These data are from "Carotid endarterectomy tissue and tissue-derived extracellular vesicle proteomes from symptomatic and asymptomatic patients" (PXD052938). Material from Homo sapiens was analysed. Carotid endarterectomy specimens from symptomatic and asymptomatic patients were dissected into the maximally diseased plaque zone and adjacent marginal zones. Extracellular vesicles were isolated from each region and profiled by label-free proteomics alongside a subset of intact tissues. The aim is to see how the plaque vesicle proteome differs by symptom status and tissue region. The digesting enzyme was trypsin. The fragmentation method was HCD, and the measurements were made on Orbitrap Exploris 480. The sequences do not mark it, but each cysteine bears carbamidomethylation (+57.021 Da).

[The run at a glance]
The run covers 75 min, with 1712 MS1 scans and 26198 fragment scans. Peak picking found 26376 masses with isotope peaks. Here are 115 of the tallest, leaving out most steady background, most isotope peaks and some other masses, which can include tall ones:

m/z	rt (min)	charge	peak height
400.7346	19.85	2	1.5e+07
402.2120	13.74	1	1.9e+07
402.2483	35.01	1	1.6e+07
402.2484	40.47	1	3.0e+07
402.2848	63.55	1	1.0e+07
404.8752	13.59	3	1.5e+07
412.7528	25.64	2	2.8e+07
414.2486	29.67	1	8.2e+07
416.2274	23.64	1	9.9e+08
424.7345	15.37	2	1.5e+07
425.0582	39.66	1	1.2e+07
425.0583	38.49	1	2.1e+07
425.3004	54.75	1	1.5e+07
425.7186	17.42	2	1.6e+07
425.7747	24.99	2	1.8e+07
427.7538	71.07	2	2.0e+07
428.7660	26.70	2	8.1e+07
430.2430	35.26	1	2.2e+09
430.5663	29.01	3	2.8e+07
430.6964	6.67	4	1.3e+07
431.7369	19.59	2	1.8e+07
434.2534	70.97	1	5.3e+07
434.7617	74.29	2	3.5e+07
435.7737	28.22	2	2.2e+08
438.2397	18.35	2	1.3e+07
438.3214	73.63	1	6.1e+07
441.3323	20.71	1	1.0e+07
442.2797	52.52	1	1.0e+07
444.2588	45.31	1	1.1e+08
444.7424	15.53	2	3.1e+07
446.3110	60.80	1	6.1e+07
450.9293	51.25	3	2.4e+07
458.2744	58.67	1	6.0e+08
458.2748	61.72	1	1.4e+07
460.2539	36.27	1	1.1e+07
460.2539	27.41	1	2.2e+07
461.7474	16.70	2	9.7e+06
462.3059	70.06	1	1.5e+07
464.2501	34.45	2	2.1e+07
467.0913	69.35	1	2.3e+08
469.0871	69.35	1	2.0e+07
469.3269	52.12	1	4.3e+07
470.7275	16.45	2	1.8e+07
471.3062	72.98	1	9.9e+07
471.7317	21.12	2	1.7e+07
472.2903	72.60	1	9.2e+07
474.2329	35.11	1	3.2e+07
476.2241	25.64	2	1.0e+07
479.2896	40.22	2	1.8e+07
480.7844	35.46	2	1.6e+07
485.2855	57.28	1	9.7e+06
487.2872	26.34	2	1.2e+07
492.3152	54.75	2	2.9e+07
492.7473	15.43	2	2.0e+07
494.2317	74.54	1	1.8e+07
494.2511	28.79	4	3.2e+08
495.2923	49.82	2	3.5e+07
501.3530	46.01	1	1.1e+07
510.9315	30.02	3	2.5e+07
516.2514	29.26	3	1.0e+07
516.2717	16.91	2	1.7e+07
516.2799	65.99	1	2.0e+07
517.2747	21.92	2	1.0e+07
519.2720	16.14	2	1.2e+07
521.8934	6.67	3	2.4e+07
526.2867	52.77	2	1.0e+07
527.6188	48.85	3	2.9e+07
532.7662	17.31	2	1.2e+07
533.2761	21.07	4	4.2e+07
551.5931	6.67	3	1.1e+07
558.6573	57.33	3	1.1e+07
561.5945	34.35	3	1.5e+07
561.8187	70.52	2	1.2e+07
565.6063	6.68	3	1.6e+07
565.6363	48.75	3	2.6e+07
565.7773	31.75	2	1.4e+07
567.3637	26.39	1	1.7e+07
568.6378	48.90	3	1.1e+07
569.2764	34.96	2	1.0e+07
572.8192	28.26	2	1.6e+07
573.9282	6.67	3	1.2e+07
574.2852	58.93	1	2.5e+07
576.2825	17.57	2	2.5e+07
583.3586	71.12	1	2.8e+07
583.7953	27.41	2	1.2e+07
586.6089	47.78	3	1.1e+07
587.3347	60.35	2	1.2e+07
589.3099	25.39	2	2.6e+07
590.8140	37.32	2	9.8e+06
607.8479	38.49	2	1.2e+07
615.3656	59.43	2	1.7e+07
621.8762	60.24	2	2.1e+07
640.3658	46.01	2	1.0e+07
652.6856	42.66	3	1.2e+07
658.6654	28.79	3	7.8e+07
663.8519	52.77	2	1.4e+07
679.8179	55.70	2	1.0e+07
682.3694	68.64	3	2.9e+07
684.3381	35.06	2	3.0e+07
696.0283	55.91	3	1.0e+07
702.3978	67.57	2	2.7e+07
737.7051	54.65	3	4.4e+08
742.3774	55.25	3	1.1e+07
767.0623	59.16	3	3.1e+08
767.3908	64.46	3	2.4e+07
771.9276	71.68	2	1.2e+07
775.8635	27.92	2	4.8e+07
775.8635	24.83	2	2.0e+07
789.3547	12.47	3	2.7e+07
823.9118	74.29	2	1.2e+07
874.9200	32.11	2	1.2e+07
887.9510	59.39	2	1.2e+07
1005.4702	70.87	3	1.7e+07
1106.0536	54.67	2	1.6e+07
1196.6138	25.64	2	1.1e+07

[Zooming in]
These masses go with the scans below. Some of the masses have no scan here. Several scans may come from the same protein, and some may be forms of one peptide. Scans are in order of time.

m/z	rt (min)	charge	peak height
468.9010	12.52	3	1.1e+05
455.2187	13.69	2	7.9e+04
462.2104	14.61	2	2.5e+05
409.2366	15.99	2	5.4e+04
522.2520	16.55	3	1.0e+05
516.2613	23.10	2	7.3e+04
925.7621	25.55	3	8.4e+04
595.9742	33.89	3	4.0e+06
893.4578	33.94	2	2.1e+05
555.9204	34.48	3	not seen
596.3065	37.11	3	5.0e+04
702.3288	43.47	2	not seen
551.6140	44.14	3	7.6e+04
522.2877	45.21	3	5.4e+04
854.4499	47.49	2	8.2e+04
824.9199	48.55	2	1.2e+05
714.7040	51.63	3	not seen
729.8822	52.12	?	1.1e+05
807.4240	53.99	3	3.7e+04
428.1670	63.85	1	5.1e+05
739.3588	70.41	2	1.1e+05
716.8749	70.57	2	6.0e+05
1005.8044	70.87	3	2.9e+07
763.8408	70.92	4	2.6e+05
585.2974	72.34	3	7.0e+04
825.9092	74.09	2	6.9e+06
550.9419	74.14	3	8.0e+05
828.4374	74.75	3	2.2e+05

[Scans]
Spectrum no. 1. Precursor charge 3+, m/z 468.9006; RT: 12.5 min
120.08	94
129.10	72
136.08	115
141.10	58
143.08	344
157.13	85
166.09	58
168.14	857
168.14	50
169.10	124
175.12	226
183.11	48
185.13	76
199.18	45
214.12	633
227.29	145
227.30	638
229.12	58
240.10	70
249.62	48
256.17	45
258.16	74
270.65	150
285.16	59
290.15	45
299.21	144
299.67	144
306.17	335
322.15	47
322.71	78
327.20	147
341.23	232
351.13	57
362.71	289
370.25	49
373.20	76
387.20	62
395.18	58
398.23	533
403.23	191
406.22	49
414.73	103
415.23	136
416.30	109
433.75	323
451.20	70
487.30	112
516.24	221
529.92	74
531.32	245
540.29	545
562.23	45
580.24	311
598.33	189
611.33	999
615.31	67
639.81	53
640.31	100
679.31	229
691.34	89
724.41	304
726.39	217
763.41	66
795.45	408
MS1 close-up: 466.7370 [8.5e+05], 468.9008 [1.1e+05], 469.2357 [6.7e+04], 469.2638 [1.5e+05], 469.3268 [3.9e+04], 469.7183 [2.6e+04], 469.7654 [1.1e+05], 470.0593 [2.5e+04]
Candidate: RALEQQVEEM(ox)R, probability 99%
What each peak is: [(175.12, "y1"), (258.16, "y2-CH4SO"), (299.67, "b5++"), (322.15, "y2"), (341.23, "b3"), (387.20, "y3-CH4SO"), (395.18, "y6-H2O++"), (451.20, "y3"), (516.24, "y4-CH4SO"), (562.23, "y4-H2O"), (580.24, "y4"), (598.33, "b5"), (615.31, "y5-CH4SO"), (679.31, "y5"), (726.39, "b6")]
Likely interfering peptide: AAALAHLDR/2 at m/z 469.26, with b2 143.08, b3 214.12, y2 290.15, b4 327.20, y3 403.23, y4 540.29, y5 611.33, y6 724.41, b8 763.41, y7 795.45

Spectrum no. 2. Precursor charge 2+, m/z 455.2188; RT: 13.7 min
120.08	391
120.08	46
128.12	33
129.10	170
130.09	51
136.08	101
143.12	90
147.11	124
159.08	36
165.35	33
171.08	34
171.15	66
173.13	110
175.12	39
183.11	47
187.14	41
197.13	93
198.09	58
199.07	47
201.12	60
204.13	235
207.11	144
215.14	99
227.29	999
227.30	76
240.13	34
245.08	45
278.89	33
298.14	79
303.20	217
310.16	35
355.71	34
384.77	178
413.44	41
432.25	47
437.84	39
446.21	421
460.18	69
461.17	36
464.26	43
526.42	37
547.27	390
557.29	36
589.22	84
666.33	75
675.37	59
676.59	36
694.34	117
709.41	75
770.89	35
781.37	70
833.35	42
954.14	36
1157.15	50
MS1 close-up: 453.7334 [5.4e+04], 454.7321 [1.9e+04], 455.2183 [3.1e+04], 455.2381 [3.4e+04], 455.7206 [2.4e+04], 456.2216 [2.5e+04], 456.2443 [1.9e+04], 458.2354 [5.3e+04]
Candidate: QSFN(deam)EVGK, probability 99%
What each peak is: [(120.08, "imm F"), (129.10, "y1-H2O"), (130.09, "y1-NH3"), (147.11, "y1"), (198.09, "b2-H2O"), (199.07, "b2-NH3"), (204.13, "y2"), (245.08, "N(deam)E internal"), (303.20, "y3"), (432.25, "y4"), (446.21, "parent-H2O++"), (460.18, "b4-H2O"), (461.17, "b4-NH3"), (547.27, "y5"), (589.22, "b5-H2O"), (694.34, "y6"), (781.37, "y7")]

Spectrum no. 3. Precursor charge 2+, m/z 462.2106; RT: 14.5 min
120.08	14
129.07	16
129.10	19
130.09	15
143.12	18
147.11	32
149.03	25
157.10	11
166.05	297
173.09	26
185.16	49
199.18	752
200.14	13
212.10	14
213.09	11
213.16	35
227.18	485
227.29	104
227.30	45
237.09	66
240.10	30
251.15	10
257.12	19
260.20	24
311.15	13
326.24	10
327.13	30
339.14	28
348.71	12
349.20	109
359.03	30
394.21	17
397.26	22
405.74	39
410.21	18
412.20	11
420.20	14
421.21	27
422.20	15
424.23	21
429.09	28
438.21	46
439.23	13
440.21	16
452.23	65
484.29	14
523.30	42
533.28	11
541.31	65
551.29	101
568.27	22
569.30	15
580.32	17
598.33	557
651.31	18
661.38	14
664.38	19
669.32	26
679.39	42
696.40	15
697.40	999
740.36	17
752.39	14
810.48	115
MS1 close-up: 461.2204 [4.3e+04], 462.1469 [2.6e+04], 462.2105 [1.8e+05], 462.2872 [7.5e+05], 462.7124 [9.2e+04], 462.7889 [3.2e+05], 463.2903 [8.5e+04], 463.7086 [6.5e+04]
Candidate: QQSLETAM(ox), probability 60%
What each peak is: [(166.05, "y1"), (173.09, "y2-CH4SO"), (237.09, "y2"), (240.10, "b2-NH3"), (257.12, "b2"), (327.13, "b3-NH3"), (439.23, "b4-H2O"), (440.21, "b4-NH3"), (568.27, "b5-H2O"), (669.32, "b6-H2O"), (740.36, "b7-H2O")]

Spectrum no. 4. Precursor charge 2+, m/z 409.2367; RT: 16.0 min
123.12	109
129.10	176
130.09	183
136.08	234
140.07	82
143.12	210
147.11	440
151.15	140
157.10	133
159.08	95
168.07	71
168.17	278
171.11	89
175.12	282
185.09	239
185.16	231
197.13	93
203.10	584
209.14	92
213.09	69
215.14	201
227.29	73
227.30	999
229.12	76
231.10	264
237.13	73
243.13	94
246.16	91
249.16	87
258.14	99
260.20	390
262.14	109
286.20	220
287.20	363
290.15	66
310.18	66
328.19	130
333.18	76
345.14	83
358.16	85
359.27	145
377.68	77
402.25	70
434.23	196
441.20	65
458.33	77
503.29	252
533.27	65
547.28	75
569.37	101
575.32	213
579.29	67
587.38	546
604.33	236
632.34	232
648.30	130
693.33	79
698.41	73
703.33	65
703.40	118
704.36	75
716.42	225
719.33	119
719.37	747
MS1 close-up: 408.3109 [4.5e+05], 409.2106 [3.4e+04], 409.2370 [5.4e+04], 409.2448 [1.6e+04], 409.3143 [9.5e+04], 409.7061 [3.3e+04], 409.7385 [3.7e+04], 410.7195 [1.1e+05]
Candidate: TEEVVLK, probability 99%
What each peak is: [(129.10, "y1-H2O"), (130.09, "y1-NH3"), (147.11, "y1"), (203.10, "a2"), (213.09, "b2-H2O"), (231.10, "b2"), (260.20, "y2"), (310.18, "EVV-H2O internal"), (328.19, "EVV internal"), (358.16, "EEV internal"), (359.27, "y3"), (441.20, "b4-H2O"), (458.33, "y4"), (569.37, "y5-H2O"), (587.38, "y5"), (698.41, "y6-H2O"), (716.42, "y6")]
Likely interfering peptide: HVGDLGNVTADK/3 at m/z 409.21, with b2 237.13, y2 262.14, y3 333.18, y4 434.23, b6 579.29, b7 693.33, y7 704.36

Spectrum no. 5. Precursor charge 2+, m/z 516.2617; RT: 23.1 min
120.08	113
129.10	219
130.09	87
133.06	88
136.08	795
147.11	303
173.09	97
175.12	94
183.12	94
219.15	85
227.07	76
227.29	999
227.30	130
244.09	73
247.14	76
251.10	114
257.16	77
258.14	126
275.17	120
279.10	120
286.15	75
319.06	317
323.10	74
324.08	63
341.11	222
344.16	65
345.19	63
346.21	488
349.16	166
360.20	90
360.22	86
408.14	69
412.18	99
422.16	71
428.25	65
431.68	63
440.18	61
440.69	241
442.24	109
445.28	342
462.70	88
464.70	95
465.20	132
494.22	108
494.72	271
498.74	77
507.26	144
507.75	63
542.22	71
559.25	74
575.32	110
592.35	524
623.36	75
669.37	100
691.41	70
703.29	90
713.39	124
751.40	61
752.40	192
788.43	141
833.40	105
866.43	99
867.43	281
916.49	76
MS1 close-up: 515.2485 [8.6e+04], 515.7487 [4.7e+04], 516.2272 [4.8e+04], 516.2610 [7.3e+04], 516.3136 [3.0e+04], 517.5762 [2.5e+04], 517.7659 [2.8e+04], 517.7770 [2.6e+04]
Candidate: DQN(-nh3)VFVAQK, probability 75%
What each peak is: [(120.08, "imm F"), (129.10, "y1-H2O"), (130.09, "y1-NH3"), (147.11, "y1"), (227.07, "b2-NH3"), (244.09, "b2"), (257.16, "y2-H2O"), (258.14, "y2-NH3"), (275.17, "y2"), (323.10, "b3-H2O"), (324.08, "b3-NH3"), (341.11, "b3"), (344.16, "N(-nh3)VF internal"), (346.21, "y3"), (412.18, "a4"), (422.16, "b4-H2O"), (428.25, "y4-NH3"), (440.18, "b4"), (445.28, "y4"), (507.26, "parent-H2O++"), (507.75, "parent-NH3++"), (575.32, "y5-NH3"), (592.35, "y5"), (691.41, "y6"), (788.43, "y7"), (916.49, "y8")]

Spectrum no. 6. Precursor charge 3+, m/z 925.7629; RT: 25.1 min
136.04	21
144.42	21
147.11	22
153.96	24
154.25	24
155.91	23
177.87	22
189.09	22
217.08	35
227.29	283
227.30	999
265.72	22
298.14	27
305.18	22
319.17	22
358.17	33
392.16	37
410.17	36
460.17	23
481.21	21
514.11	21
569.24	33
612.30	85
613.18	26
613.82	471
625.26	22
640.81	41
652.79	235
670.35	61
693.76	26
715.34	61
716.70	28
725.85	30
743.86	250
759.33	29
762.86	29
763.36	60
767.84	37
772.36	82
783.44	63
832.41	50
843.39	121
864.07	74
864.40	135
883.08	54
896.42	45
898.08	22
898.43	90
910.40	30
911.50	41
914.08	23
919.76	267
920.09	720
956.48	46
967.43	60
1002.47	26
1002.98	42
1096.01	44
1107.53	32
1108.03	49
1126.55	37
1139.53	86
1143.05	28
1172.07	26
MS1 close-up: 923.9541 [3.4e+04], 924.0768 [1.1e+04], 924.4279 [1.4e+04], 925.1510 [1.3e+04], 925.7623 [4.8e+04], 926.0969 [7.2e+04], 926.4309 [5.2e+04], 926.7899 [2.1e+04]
Candidate: QGPSGASGERGPP(ox)GPM(ox)GPP(ox)GLAGPP(ox)GESGR, probability 25%; or QGPSGASGERGPP(ox)GP(ox)MGPP(ox)GLAGPP(ox)GESGR, probability 5%
What each peak is for the leading candidate: [(319.17, "y3"), (358.17, "y7++"), (410.17, "b5-NH3"), (481.21, "b6-NH3"), (569.24, "PP(ox)GPM(ox)G internal"), (612.30, "y13++"), (625.26, "b8-NH3"), (640.81, "y14++"), (715.34, "y7"), (762.86, "y16++"), (767.84, "b17-H2O++"), (772.36, "y8"), (843.39, "y9"), (864.07, "y28+++"), (864.40, "y28+++ iso1"), (883.08, "y29+++"), (896.42, "y19++"), (910.40, "b20++"), (919.76, "parent-H2O+++"), (920.09, "parent-NH3+++"), (956.48, "y10"), (967.43, "b11-NH3"), (1002.47, "b22++"), (1002.98, "y21++"), (1096.01, "y23++"), (1107.53, "y24-CH4SO++"), (1108.03, "y24-CH4SO++ iso1"), (1126.55, "y12"), (1139.53, "y24++")]

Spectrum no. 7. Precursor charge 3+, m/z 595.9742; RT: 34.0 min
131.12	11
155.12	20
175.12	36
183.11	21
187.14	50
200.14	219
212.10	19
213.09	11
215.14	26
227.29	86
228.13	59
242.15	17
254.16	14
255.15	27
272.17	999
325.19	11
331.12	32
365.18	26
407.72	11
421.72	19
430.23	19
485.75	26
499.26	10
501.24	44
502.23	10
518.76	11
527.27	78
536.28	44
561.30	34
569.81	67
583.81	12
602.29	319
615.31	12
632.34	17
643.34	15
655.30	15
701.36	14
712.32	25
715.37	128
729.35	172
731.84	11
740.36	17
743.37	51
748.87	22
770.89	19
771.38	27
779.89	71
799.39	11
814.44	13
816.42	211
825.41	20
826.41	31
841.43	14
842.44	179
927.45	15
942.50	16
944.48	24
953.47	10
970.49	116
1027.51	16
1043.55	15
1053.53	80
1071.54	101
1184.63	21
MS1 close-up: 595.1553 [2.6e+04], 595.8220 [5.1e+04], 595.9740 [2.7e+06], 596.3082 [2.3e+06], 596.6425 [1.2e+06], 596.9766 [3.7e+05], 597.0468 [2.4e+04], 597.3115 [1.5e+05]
Candidate: NIDRTELQTITNDPR, probability 99%
What each peak is: [(175.12, "y1"), (187.14, "TI-CO internal"), (200.14, "a2"), (213.09, "DP internal"), (215.14, "TI internal"), (228.13, "b2"), (242.15, "LQ internal"), (254.16, "y2-H2O"), (255.15, "y2-NH3"), (272.17, "y2"), (331.12, "TND internal"), (365.18, "b6++"), (421.72, "b7++"), (485.75, "b8++"), (499.26, "b4"), (501.24, "y4"), (502.23, "DRTE internal"), (527.27, "b9-H2O++"), (536.28, "b9++"), (583.81, "b10-H2O++"), (602.29, "y5"), (643.34, "b11++"), (701.36, "a6"), (712.32, "b6-NH3"), (715.37, "y6"), (729.35, "b6"), (748.87, "b13-H2O++"), (770.89, "y13-H2O++"), (771.38, "y13-NH3++"), (779.89, "y13++"), (799.39, "y7-NH3"), (814.44, "a7"), (816.42, "y7"), (825.41, "b7-NH3"), (842.44, "b7"), (927.45, "y8-NH3"), (942.50, "a8"), (944.48, "y8"), (953.47, "b8-NH3"), (970.49, "b8"), (1043.55, "a9"), (1053.53, "b9-H2O"), (1071.54, "b9"), (1184.63, "b10")]

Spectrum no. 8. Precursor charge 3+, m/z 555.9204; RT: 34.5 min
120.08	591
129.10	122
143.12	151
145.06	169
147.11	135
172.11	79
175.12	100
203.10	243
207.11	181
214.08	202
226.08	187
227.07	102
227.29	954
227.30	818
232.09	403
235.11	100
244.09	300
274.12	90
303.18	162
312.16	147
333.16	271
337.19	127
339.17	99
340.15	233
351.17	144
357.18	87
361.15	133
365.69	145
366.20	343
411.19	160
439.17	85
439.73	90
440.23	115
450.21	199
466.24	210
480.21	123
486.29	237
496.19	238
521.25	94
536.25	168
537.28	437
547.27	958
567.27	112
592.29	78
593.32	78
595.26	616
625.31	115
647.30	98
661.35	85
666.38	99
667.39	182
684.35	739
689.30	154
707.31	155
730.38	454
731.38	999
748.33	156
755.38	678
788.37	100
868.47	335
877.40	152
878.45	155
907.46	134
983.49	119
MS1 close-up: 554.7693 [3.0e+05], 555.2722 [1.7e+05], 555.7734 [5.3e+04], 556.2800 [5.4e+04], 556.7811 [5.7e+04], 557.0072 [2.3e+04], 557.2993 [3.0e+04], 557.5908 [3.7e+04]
Candidate: DWHGVPGQ(-nh3)VDAAM(ox)AGR, probability 30%
What each peak is: [(175.12, "y1"), (274.12, "a2"), (303.18, "y3"), (439.17, "b3"), (450.21, "y4"), (496.19, "b4"), (521.25, "y5"), (536.25, "y11++"), (567.27, "a5"), (592.29, "y6"), (595.26, "b5"), (689.30, "y7-H2O"), (707.31, "y7"), (788.37, "y8-H2O")]

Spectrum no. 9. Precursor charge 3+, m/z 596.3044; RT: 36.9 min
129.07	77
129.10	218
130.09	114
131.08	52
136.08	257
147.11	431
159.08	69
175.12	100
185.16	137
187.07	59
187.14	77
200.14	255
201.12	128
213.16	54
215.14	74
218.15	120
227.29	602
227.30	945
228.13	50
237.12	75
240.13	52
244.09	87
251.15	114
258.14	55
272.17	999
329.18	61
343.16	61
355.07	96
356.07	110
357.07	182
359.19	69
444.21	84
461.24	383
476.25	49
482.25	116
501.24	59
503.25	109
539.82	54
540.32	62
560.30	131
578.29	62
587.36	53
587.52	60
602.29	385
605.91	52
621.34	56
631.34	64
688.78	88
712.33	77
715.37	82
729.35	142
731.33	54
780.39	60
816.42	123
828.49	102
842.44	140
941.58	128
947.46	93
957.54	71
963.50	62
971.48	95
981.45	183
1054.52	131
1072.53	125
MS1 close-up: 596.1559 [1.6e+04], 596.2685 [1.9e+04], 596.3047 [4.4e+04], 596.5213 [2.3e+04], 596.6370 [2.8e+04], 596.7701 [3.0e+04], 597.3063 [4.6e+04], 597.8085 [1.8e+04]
Compared with scan 7, the neutral mass is about 0.99 Da heavier. Recurring here: scan 7's b6, b7, y1, y2, y4, y5, y6 and y7. Moved by the same mass, divided by the ion's charge: scan 7's b8 to 971.48, b9 to 1072.53, y13++ to 780.39.
Candidate: NIDRTELQ(deam)TITNDPR, probability 99%
What each peak is: [(175.12, "y1"), (200.14, "a2"), (228.13, "b2"), (272.17, "y2"), (329.18, "ITN internal"), (343.16, "b3"), (444.21, "ITND internal"), (482.25, "y12+++"), (501.24, "y4"), (602.29, "y5"), (712.33, "b6-NH3"), (715.37, "y6"), (729.35, "b6"), (780.39, "y13++"), (816.42, "y7"), (842.44, "b7"), (971.48, "b8"), (1054.52, "b9-H2O"), (1072.53, "b9")]

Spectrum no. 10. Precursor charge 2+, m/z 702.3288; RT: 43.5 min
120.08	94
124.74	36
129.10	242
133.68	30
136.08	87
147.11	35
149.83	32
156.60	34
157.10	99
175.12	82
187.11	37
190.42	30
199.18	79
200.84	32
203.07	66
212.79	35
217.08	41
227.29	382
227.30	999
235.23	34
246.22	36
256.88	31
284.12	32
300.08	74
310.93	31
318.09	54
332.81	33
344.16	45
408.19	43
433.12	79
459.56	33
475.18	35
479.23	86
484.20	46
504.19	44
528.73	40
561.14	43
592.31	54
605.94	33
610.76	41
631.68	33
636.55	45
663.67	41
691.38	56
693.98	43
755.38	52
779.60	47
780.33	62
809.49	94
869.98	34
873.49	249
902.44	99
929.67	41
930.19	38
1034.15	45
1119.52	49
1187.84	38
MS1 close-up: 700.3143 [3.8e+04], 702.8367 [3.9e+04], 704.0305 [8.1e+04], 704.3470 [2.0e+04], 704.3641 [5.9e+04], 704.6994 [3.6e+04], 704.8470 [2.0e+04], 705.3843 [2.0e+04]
Candidate: GVESEFYLAM(ox)NK, probability 99%
What each peak is: [(120.08, "imm F"), (129.10, "a2"), (136.08, "imm Y"), (147.11, "y1"), (157.10, "b2"), (408.19, "y3"), (479.23, "y4"), (484.20, "b5-H2O"), (592.31, "y5"), (691.38, "y6-CH4SO"), (755.38, "y6"), (902.44, "y7")]

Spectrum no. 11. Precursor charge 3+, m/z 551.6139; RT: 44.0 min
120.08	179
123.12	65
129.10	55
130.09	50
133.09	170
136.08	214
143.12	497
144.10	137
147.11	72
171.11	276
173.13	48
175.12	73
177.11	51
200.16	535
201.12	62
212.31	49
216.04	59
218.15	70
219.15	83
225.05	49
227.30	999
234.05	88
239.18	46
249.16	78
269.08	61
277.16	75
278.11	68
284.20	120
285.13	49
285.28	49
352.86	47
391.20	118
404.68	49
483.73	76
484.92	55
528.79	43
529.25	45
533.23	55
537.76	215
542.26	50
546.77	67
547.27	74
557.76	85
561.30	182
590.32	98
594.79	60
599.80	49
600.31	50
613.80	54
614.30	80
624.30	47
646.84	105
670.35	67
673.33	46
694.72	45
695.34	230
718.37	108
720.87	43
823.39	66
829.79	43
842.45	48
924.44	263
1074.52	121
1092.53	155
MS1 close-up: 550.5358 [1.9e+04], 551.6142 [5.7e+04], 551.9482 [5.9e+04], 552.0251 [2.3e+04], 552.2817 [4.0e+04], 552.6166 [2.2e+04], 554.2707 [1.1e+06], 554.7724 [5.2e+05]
Candidate: AVIYNPATQADW(kyn)TAK, probability 85%
What each peak is: [(129.10, "y1-H2O"), (130.09, "y1-NH3"), (136.08, "imm Y"), (143.12, "a2"), (147.11, "y1"), (171.11, "b2"), (201.12, "y2-NH3"), (218.15, "y2"), (284.20, "b3"), (391.20, "IYN internal"), (537.76, "y10-H2O++"), (546.77, "y10++"), (547.27, "y10++ iso1"), (561.30, "b5"), (594.79, "y11-H2O++"), (624.30, "y5"), (695.34, "y6"), (823.39, "y7"), (924.44, "y8"), (1074.52, "y10-H2O"), (1092.53, "y10")]

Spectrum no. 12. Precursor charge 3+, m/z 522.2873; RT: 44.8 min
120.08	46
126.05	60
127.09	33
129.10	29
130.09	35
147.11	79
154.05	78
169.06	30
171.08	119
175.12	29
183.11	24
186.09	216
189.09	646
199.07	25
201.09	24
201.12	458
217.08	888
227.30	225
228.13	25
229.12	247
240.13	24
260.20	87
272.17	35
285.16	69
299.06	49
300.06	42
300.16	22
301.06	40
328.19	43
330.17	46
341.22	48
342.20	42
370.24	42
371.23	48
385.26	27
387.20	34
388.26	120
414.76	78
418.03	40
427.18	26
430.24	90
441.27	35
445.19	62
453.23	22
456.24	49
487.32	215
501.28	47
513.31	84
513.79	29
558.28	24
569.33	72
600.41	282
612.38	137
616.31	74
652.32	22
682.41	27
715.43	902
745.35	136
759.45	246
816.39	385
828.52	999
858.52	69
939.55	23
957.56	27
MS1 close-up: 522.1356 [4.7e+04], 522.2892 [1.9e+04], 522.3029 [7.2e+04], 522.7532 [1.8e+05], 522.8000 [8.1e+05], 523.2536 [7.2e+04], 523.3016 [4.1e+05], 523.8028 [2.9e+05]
Candidate: unknown

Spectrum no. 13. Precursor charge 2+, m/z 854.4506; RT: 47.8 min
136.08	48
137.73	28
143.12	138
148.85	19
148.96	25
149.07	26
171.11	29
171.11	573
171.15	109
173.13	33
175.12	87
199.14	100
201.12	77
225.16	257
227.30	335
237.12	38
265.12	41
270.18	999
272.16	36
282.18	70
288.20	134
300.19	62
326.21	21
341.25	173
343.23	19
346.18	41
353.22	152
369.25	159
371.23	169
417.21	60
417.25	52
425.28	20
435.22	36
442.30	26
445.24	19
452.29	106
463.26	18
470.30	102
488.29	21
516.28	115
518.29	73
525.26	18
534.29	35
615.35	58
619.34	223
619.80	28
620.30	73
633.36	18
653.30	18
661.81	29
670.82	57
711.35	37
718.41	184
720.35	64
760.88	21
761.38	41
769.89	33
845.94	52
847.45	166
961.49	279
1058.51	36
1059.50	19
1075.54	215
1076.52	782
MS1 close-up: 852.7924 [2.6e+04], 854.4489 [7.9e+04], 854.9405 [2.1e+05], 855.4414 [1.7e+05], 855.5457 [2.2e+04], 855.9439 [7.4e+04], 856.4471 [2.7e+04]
Candidate: VAVVTYNNEVTTEIR, probability 99%
What each peak is: [(136.08, "imm Y"), (143.12, "a2"), (171.11, "b2"), (171.15, "VV-CO internal"), (173.13, "VT-CO internal"), (175.12, "y1"), (199.14, "VV internal"), (201.12, "VT internal"), (237.12, "TY-CO internal"), (265.12, "TY internal"), (270.18, "b3"), (282.18, "VVT-H2O internal"), (288.20, "y2"), (300.19, "VVT internal"), (341.25, "a4"), (369.25, "b4"), (371.23, "AVVT internal"), (417.25, "y3"), (442.30, "a5"), (452.29, "b5-H2O"), (463.26, "VVTY internal"), (470.30, "b5"), (518.29, "y4"), (615.35, "b6-H2O"), (619.34, "y5"), (619.80, "y10++"), (633.36, "b6"), (661.81, "y11-NH3++"), (711.35, "y12-NH3++"), (718.41, "y6"), (760.88, "y13-NH3++"), (845.94, "parent-NH3++"), (847.45, "y7"), (961.49, "y8"), (1058.51, "y9-NH3"), (1075.54, "y9")]

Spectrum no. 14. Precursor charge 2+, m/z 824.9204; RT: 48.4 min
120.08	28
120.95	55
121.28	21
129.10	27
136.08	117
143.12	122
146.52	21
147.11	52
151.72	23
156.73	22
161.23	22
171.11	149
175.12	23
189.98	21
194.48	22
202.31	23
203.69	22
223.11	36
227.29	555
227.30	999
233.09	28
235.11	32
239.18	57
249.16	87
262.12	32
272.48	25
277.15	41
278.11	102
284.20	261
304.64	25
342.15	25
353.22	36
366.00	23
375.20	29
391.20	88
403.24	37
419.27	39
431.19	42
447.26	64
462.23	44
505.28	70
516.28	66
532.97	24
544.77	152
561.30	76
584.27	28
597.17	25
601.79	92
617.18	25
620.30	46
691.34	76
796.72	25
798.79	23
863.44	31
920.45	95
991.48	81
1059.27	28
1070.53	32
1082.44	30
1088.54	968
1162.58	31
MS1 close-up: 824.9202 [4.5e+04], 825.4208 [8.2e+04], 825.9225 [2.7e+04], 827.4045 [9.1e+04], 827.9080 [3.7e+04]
Against scan 11, this peptide measures about 3.99 Da lighter. The peaks in common include that scan's b2, b3, b5 and y1. Shifted by that mass, divided by the ion's charge: scan 11's y5 to 620.30, y6 to 691.34, y8 to 920.45, y10 to 1088.54, y10++ to 544.77.
Candidate: AVIYNPATQADWTAK, probability 99%
What each peak is: [(129.10, "y1-H2O"), (136.08, "imm Y"), (143.12, "a2"), (147.11, "y1"), (171.11, "b2"), (249.16, "IY-CO internal"), (277.15, "IY internal"), (278.11, "YN internal"), (284.20, "b3"), (391.20, "IYN internal"), (419.27, "a4"), (447.26, "b4"), (505.28, "y4"), (544.77, "y10++"), (561.30, "b5"), (584.27, "PATQAD internal"), (601.79, "y11++"), (620.30, "y5"), (691.34, "y6"), (920.45, "y8"), (991.48, "y9"), (1070.53, "y10-H2O"), (1088.54, "y10")]

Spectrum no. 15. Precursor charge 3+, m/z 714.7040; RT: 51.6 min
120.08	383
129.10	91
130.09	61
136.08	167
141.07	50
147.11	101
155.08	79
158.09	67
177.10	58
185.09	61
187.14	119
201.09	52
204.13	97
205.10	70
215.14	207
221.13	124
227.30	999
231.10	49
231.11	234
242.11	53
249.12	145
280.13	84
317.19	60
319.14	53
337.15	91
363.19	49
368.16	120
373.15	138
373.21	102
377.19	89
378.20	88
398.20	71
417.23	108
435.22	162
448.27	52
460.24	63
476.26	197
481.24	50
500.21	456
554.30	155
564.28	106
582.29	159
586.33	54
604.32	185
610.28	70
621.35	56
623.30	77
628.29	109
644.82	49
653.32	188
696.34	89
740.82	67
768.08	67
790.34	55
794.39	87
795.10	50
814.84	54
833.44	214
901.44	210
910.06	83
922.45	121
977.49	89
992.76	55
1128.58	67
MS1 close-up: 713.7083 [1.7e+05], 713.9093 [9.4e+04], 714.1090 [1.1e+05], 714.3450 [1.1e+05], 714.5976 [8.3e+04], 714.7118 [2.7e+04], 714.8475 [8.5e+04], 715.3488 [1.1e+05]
Candidate: GAQGPAGPAGPPGLIGEQ(deam)GISGPR, probability 55%
What each peak is: [(158.09, "y1-NH3"), (586.33, "y6"), (901.44, "y9"), (1128.58, "b14")]

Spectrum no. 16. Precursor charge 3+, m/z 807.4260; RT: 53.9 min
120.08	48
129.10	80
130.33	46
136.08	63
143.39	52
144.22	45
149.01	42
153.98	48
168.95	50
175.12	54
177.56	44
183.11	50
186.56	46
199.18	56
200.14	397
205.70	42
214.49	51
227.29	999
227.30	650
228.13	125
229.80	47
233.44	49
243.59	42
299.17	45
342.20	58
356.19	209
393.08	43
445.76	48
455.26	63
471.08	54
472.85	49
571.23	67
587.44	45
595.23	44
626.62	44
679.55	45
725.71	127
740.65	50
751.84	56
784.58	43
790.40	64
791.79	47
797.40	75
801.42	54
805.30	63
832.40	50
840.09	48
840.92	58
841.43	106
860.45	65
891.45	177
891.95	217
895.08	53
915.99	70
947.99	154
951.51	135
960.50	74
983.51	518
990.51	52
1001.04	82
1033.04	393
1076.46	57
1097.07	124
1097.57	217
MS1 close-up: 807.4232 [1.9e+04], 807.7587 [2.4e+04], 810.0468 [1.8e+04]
Candidate: NLQVALTS(-h2o)KQQSLETAM(ox)SFVAR, probability 10%; or NLQVALTSKQQS(-h2o)LETAM(ox)SFVAR, probability 10%; or NLQVALTSKQQSLET(-h2o)AM(ox)SFVAR, probability 5%; or NLQVALTSKQQSLETAM(ox)S(-h2o)FVAR, probability 5%
What each peak is for the leading candidate: [(120.08, "imm F"), (175.12, "y1"), (200.14, "a2"), (228.13, "b2"), (299.17, "QVA internal"), (356.19, "b3"), (455.26, "b4"), (797.40, "y7"), (801.42, "parent-H2O+++"), (832.40, "y15-NH3++"), (840.92, "y15++"), (841.43, "y15++ iso1"), (891.45, "y16++"), (891.95, "y16++ iso1"), (915.99, "y17-CH4SO++"), (947.99, "y17++"), (951.51, "y18-CH4SO++"), (983.51, "y18++"), (1001.04, "y19-CH4SO++"), (1033.04, "y19++"), (1097.07, "y20++"), (1097.57, "y20++ iso1")]

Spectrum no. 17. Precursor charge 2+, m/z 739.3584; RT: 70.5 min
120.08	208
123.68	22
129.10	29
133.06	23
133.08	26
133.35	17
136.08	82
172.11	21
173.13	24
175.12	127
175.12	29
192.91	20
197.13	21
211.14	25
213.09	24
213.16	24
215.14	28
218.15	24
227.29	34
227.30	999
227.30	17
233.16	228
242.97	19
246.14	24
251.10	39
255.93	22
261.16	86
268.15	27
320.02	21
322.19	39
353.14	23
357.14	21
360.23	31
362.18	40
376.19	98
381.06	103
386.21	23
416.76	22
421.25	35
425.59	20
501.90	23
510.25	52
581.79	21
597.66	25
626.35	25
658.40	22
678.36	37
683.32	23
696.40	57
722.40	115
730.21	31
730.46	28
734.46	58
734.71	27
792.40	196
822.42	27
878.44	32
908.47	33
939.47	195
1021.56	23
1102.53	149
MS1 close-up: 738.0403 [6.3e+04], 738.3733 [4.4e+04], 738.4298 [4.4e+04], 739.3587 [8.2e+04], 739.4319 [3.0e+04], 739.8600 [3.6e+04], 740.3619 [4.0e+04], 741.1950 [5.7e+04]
Candidate: LFDYFNQEVFR, probability 99%
What each peak is: [(120.08, "imm F"), (136.08, "imm Y"), (175.12, "y1"), (233.16, "a2"), (261.16, "b2"), (322.19, "y2"), (376.19, "b3"), (421.25, "y3"), (678.36, "y5"), (792.40, "y6"), (939.47, "y7"), (1102.53, "y8")]

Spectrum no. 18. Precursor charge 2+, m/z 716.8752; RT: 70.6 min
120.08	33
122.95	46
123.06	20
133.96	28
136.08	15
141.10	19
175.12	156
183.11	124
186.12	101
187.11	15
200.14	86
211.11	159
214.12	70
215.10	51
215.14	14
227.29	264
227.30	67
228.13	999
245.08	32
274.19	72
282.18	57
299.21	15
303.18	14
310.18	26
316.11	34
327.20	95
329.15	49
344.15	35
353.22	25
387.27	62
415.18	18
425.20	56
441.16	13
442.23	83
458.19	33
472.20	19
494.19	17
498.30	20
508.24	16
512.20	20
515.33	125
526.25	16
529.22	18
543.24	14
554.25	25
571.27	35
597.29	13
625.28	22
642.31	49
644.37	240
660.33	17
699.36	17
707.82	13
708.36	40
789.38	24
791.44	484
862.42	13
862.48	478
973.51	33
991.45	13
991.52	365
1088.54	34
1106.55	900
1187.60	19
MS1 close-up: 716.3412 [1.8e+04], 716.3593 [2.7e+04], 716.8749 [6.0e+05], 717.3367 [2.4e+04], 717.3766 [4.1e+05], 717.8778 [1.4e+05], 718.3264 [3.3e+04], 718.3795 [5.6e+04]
Candidate: LNVDEAFEQLVR, probability 99%
What each peak is: [(120.08, "imm F"), (175.12, "y1"), (186.12, "NV-CO internal"), (187.11, "VD-CO internal"), (200.14, "a2"), (211.11, "b2-NH3"), (214.12, "NV internal"), (215.10, "VD internal"), (228.13, "b2"), (245.08, "DE internal"), (274.19, "y2"), (299.21, "a3"), (310.18, "b3-NH3"), (316.11, "DEA internal"), (327.20, "b3"), (329.15, "NVD internal"), (344.15, "VDE internal"), (387.27, "y3"), (415.18, "VDEA internal"), (425.20, "b4-NH3"), (442.23, "b4"), (458.19, "NVDE internal"), (498.30, "y4-NH3"), (515.33, "y4"), (554.25, "b5-NH3"), (571.27, "b5"), (625.28, "b6-NH3"), (642.31, "b6"), (644.37, "y5"), (660.33, "y11++"), (708.36, "parent-NH3++"), (789.38, "b7"), (791.44, "y6"), (862.48, "y7"), (973.51, "y8-H2O"), (991.52, "y8"), (1088.54, "y9-H2O"), (1106.55, "y9"), (1187.60, "y10-H2O")]

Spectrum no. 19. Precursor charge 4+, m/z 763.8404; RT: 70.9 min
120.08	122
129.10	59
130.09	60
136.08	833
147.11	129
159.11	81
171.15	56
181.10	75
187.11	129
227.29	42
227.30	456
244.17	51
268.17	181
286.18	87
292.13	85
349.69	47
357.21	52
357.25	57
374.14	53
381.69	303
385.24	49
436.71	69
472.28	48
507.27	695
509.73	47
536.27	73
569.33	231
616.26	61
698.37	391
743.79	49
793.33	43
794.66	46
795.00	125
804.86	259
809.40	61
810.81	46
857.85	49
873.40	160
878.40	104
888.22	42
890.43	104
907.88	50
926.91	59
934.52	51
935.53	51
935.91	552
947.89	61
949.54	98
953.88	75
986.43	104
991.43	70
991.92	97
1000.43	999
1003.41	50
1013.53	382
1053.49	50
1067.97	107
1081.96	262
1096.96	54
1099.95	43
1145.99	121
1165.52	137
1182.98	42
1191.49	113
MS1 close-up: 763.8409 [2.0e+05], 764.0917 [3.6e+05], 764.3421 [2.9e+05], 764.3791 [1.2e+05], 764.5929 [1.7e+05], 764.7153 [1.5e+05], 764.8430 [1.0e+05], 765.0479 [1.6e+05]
Candidate: VSVVANTPSGPVEAFDFDEYQPEM(ox)LEK with a calcium ion in place of two protons (+37.947 Da) (unlocalised), probability 40%
What each peak is: [(120.08, "imm F"), (129.10, "y1-H2O"), (130.09, "y1-NH3"), (136.08, "imm Y"), (147.11, "y1"), (159.11, "a2"), (187.11, "b2"), (268.17, "b3-H2O"), (286.18, "b3"), (349.69, "y6-CH4SO++"), (357.21, "SVVA internal"), (357.25, "a4"), (374.14, "PEM(ox) internal"), (381.69, "y6++"), (385.24, "b4"), (436.71, "y7-H2O++"), (472.28, "y4-CH4SO"), (536.27, "y4"), (616.26, "PEM(ox)LE internal"), (698.37, "y6-CH4SO"), (873.40, "y7-NH3"), (890.43, "y7"), (1053.49, "y8"), (1165.52, "y9-NH3"), (1182.98, "y20-NH3++"), (1191.49, "y20++")]

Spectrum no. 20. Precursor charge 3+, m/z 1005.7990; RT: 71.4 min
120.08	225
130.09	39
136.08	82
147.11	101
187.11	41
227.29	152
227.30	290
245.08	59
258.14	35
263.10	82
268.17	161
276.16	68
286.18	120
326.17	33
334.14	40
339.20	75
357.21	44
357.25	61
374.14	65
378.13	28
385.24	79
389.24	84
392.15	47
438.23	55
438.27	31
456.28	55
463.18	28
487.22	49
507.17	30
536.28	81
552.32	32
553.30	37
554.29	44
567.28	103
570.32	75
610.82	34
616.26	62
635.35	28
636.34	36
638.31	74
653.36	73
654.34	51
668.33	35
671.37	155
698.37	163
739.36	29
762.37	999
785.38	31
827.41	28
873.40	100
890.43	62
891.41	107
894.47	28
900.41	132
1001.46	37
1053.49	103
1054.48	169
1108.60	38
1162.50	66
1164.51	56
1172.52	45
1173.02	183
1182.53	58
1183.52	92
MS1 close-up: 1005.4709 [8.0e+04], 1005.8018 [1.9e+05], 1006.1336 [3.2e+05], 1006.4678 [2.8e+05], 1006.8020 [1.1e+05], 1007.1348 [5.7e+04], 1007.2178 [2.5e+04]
Candidate: VSVVANTPSGPVEAFDFDEYQ(deam)PEM(ox)LEK, probability 55%; or VSVVANTPSGPVEAFDFDEYQPEM(ox)LEK at M+1, probability 15%
What each peak is for the leading candidate: [(120.08, "imm F"), (130.09, "y1-NH3"), (136.08, "imm Y"), (147.11, "y1"), (187.11, "b2"), (245.08, "DE internal"), (258.14, "y2-H2O"), (263.10, "FD internal"), (268.17, "b3-H2O"), (276.16, "y2"), (286.18, "b3"), (326.17, "PVE internal"), (334.14, "AFD internal"), (357.21, "SVVA internal"), (357.25, "a4"), (374.14, "PEM(ox) internal"), (378.13, "DFD internal"), (385.24, "b4"), (389.24, "y3"), (392.15, "FDE internal"), (438.23, "PSGPV internal"), (438.27, "b5-H2O"), (456.28, "b5"), (463.18, "EAFD internal"), (487.22, "PEM(ox)L internal"), (507.17, "DFDE internal"), (536.28, "y4"), (552.32, "b6-H2O"), (553.30, "b6-NH3"), (567.28, "PSGPVE internal"), (570.32, "b6"), (616.26, "PEM(ox)LE internal"), (653.36, "b7-H2O"), (654.34, "b7-NH3"), (671.37, "b7"), (698.37, "y6-CH4SO"), (762.37, "y6"), (827.41, "y7-CH4SO"), (873.40, "y7-H2O"), (891.41, "y7"), (894.47, "b10-H2O"), (1054.48, "y8"), (1108.60, "b12"), (1173.02, "y20++"), (1183.52, "y9")]

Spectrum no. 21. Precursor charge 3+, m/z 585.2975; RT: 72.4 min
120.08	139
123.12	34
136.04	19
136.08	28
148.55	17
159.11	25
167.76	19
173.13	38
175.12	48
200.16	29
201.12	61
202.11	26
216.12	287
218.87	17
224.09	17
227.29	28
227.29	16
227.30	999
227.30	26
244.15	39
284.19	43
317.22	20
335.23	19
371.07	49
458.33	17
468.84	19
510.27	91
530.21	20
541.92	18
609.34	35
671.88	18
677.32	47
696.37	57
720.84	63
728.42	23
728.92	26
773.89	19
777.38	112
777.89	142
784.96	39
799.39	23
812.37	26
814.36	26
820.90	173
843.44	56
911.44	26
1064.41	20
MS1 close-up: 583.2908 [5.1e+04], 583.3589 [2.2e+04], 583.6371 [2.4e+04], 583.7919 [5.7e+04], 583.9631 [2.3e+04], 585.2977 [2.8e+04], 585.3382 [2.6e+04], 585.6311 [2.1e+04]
Candidate: ISLSPEYVFSVSTFR and a sodium ion in place of a proton (+21.982 Da), position not fixed by the fragments, probability 90%
What each peak is: [(120.08, "imm F"), (136.08, "imm Y"), (173.13, "a2"), (175.12, "y1"), (201.12, "b2"), (510.27, "y4"), (609.34, "y5"), (677.32, "y11++"), (696.37, "y6"), (720.84, "y12++"), (777.38, "y13++"), (777.89, "y13++ iso1"), (820.90, "y14++"), (843.44, "y7"), (911.44, "b8")]

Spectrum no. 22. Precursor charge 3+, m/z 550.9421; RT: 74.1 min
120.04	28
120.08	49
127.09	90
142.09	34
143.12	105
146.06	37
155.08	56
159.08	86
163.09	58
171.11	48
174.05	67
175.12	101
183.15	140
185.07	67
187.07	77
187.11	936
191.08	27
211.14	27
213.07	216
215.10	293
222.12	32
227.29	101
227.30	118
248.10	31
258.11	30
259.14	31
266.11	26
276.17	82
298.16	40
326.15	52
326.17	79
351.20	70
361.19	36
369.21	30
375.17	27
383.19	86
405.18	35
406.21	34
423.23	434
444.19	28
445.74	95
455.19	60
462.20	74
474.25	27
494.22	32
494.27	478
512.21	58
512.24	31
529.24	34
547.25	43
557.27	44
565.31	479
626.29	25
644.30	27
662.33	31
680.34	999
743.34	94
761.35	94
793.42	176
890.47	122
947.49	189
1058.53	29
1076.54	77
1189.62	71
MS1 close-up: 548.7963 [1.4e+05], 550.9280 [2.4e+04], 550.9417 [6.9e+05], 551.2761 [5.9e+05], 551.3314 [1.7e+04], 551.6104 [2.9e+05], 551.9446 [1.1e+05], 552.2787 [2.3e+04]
Candidate: DVW(kyn)GIEGPIDAAFTR, probability 90%
What each peak is: [(120.08, "imm F"), (127.09, "GP-CO internal"), (143.12, "GI-CO internal"), (155.08, "GP internal"), (159.08, "EG-CO internal"), (171.11, "GI internal"), (175.12, "y1"), (183.15, "PI-CO internal"), (187.07, "EG internal"), (187.11, "a2"), (211.14, "PI internal"), (215.10, "b2"), (248.10, "W(kyn)G internal"), (258.11, "DAA internal"), (259.14, "y2-NH3"), (276.17, "y2"), (326.17, "PID internal"), (361.19, "W(kyn)GI internal"), (383.19, "GPID internal"), (405.18, "b3"), (406.21, "y3-NH3"), (423.23, "y3"), (444.19, "b4-H2O"), (445.74, "y8++"), (462.20, "b4"), (474.25, "y9++"), (494.27, "y4"), (557.27, "b5-H2O"), (565.31, "y5"), (662.33, "y6-H2O"), (680.34, "y6"), (743.34, "b7-H2O"), (761.35, "b7"), (793.42, "y7"), (890.47, "y8"), (947.49, "y9"), (1058.53, "y10-H2O"), (1076.54, "y10"), (1189.62, "y11")]

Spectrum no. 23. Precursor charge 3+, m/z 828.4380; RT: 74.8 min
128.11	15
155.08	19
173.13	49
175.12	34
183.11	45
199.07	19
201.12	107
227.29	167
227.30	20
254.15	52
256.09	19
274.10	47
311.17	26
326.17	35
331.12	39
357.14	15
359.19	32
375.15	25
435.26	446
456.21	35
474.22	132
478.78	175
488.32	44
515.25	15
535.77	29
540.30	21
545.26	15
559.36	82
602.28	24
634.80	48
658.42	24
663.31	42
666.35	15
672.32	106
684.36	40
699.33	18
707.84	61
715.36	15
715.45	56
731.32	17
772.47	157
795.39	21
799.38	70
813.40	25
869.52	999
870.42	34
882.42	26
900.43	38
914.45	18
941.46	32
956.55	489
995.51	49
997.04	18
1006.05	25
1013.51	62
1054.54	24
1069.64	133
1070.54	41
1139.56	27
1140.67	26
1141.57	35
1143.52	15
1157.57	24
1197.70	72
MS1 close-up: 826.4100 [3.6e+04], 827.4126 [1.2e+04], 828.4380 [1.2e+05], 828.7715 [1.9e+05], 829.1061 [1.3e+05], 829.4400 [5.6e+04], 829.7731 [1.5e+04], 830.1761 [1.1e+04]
Candidate: VTASDPLDTLGSEGALSPGGVASLLR, probability 99%
What each peak is: [(155.08, "PG internal"), (173.13, "a2"), (175.12, "y1"), (183.11, "b2-H2O"), (201.12, "b2"), (254.15, "b3-H2O"), (256.09, "ASD-H2O internal"), (274.10, "ASD internal"), (311.17, "PGGV internal"), (326.17, "DPL internal"), (331.12, "GSEG internal"), (359.19, "b4"), (375.15, "TASD internal"), (435.26, "y9++"), (456.21, "b5-H2O"), (474.22, "b5"), (478.78, "y10++"), (488.32, "y4"), (540.30, "PLDTL internal"), (559.36, "y5"), (658.42, "y6"), (666.35, "b7-H2O"), (684.36, "b7"), (715.45, "y7"), (772.47, "y8"), (799.38, "b8"), (869.52, "y9"), (882.42, "b9-H2O"), (900.43, "b9"), (956.55, "y10"), (995.51, "b10-H2O"), (1013.51, "b10"), (1054.54, "y22-NH3++"), (1069.64, "y11"), (1070.54, "b11"), (1139.56, "b12-H2O"), (1140.67, "y12"), (1157.57, "b12"), (1197.70, "y13")]

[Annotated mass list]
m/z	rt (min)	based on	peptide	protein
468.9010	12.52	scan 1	RALEQQVEEM(ox)R	MYH10
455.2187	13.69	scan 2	QSFN(deam)EVGK	RRAS
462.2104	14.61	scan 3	QQSLETAM(ox) (uncertain)	COL6A3, if the peptide is right
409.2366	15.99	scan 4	TEEVVLK	COL14A1 (or a close relative)
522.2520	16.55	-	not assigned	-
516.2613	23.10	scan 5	DQN(-nh3)VFVAQK (uncertain)	COL6A3, if the peptide is right
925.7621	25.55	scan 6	QGPSGASGERGPP(ox)GPM(ox)GPP(ox)GLAGPP(ox)GESGR (only a guess)	COL1A1, if the peptide is right
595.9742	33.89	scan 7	NIDRTELQTITNDPR	COL6A3
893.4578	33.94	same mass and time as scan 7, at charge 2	NIDRTELQTITNDPR	COL6A3
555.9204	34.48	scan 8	DWHGVPGQ(-nh3)VDAAM(ox)AGR (only a guess)	VTN, if the peptide is right
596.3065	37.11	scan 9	NIDRTELQ(deam)TITNDPR	COL6A3
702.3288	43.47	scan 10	GVESEFYLAM(ox)NK	FGF7
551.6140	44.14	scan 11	AVIYNPATQADW(kyn)TAK	MYH10
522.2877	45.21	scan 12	not assigned	-
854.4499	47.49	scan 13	VAVVTYNNEVTTEIR	COL6A3
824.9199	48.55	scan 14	AVIYNPATQADWTAK	MYH10
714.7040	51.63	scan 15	GAQGPAGPAGPPGLIGEQ(deam)GISGPR (uncertain)	COL6A3, if the peptide is right
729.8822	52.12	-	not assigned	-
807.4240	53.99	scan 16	NLQVALTS(-h2o)KQQSLETAM(ox)SFVAR (only a guess)	COL6A3, if the peptide is right
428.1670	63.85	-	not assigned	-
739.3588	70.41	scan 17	LFDYFNQEVFR	INPP5A
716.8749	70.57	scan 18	LNVDEAFEQLVR	RRAS
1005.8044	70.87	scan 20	VSVVANTPSGPVEAFDFDEYQ(deam)PEM(ox)LEK (uncertain)	COL6A3, if the peptide is right
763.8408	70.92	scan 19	VSVVANTPSGPVEAFDFDEYQPEM(ox)LEK, carrying a calcium ion in place of two protons (+37.947 Da) at an undetermined site (only a guess)	COL6A3, if the peptide is right
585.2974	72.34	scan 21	ISLSPEYVFSVSTFR, carrying a sodium ion in place of a proton (+21.982 Da) at an undetermined site	COL6A3
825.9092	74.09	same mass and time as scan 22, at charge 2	DVW(kyn)GIEGPIDAAFTR	VTN
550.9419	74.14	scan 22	DVW(kyn)GIEGPIDAAFTR	VTN
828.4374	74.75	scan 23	VTASDPLDTLGSEGALSPGGVASLLR	C4A (or a close relative)

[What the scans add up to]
- Scans 1, 11 and 14: 2 peptides of Myosin-10 (MYH10, P35580). These scans cover residues 19-33 and 1535-1545 of its 1976 residues.
- Scans 2 and 18: 2 peptides of Ras-related protein R-Ras (RRAS, P10301). These scans cover residues 114-121 and 177-188 of its 218 residues.
- Scans 7, 9, 13 and 21: 3 peptides of Collagen alpha-3(VI) chain (COL6A3, P12111). These scans cover residues 1381-1395, 1577-1591 and 2445-2459 of its 3177 residues. Scans 3, 5, 15, 16, 19 and 20 may belong here too.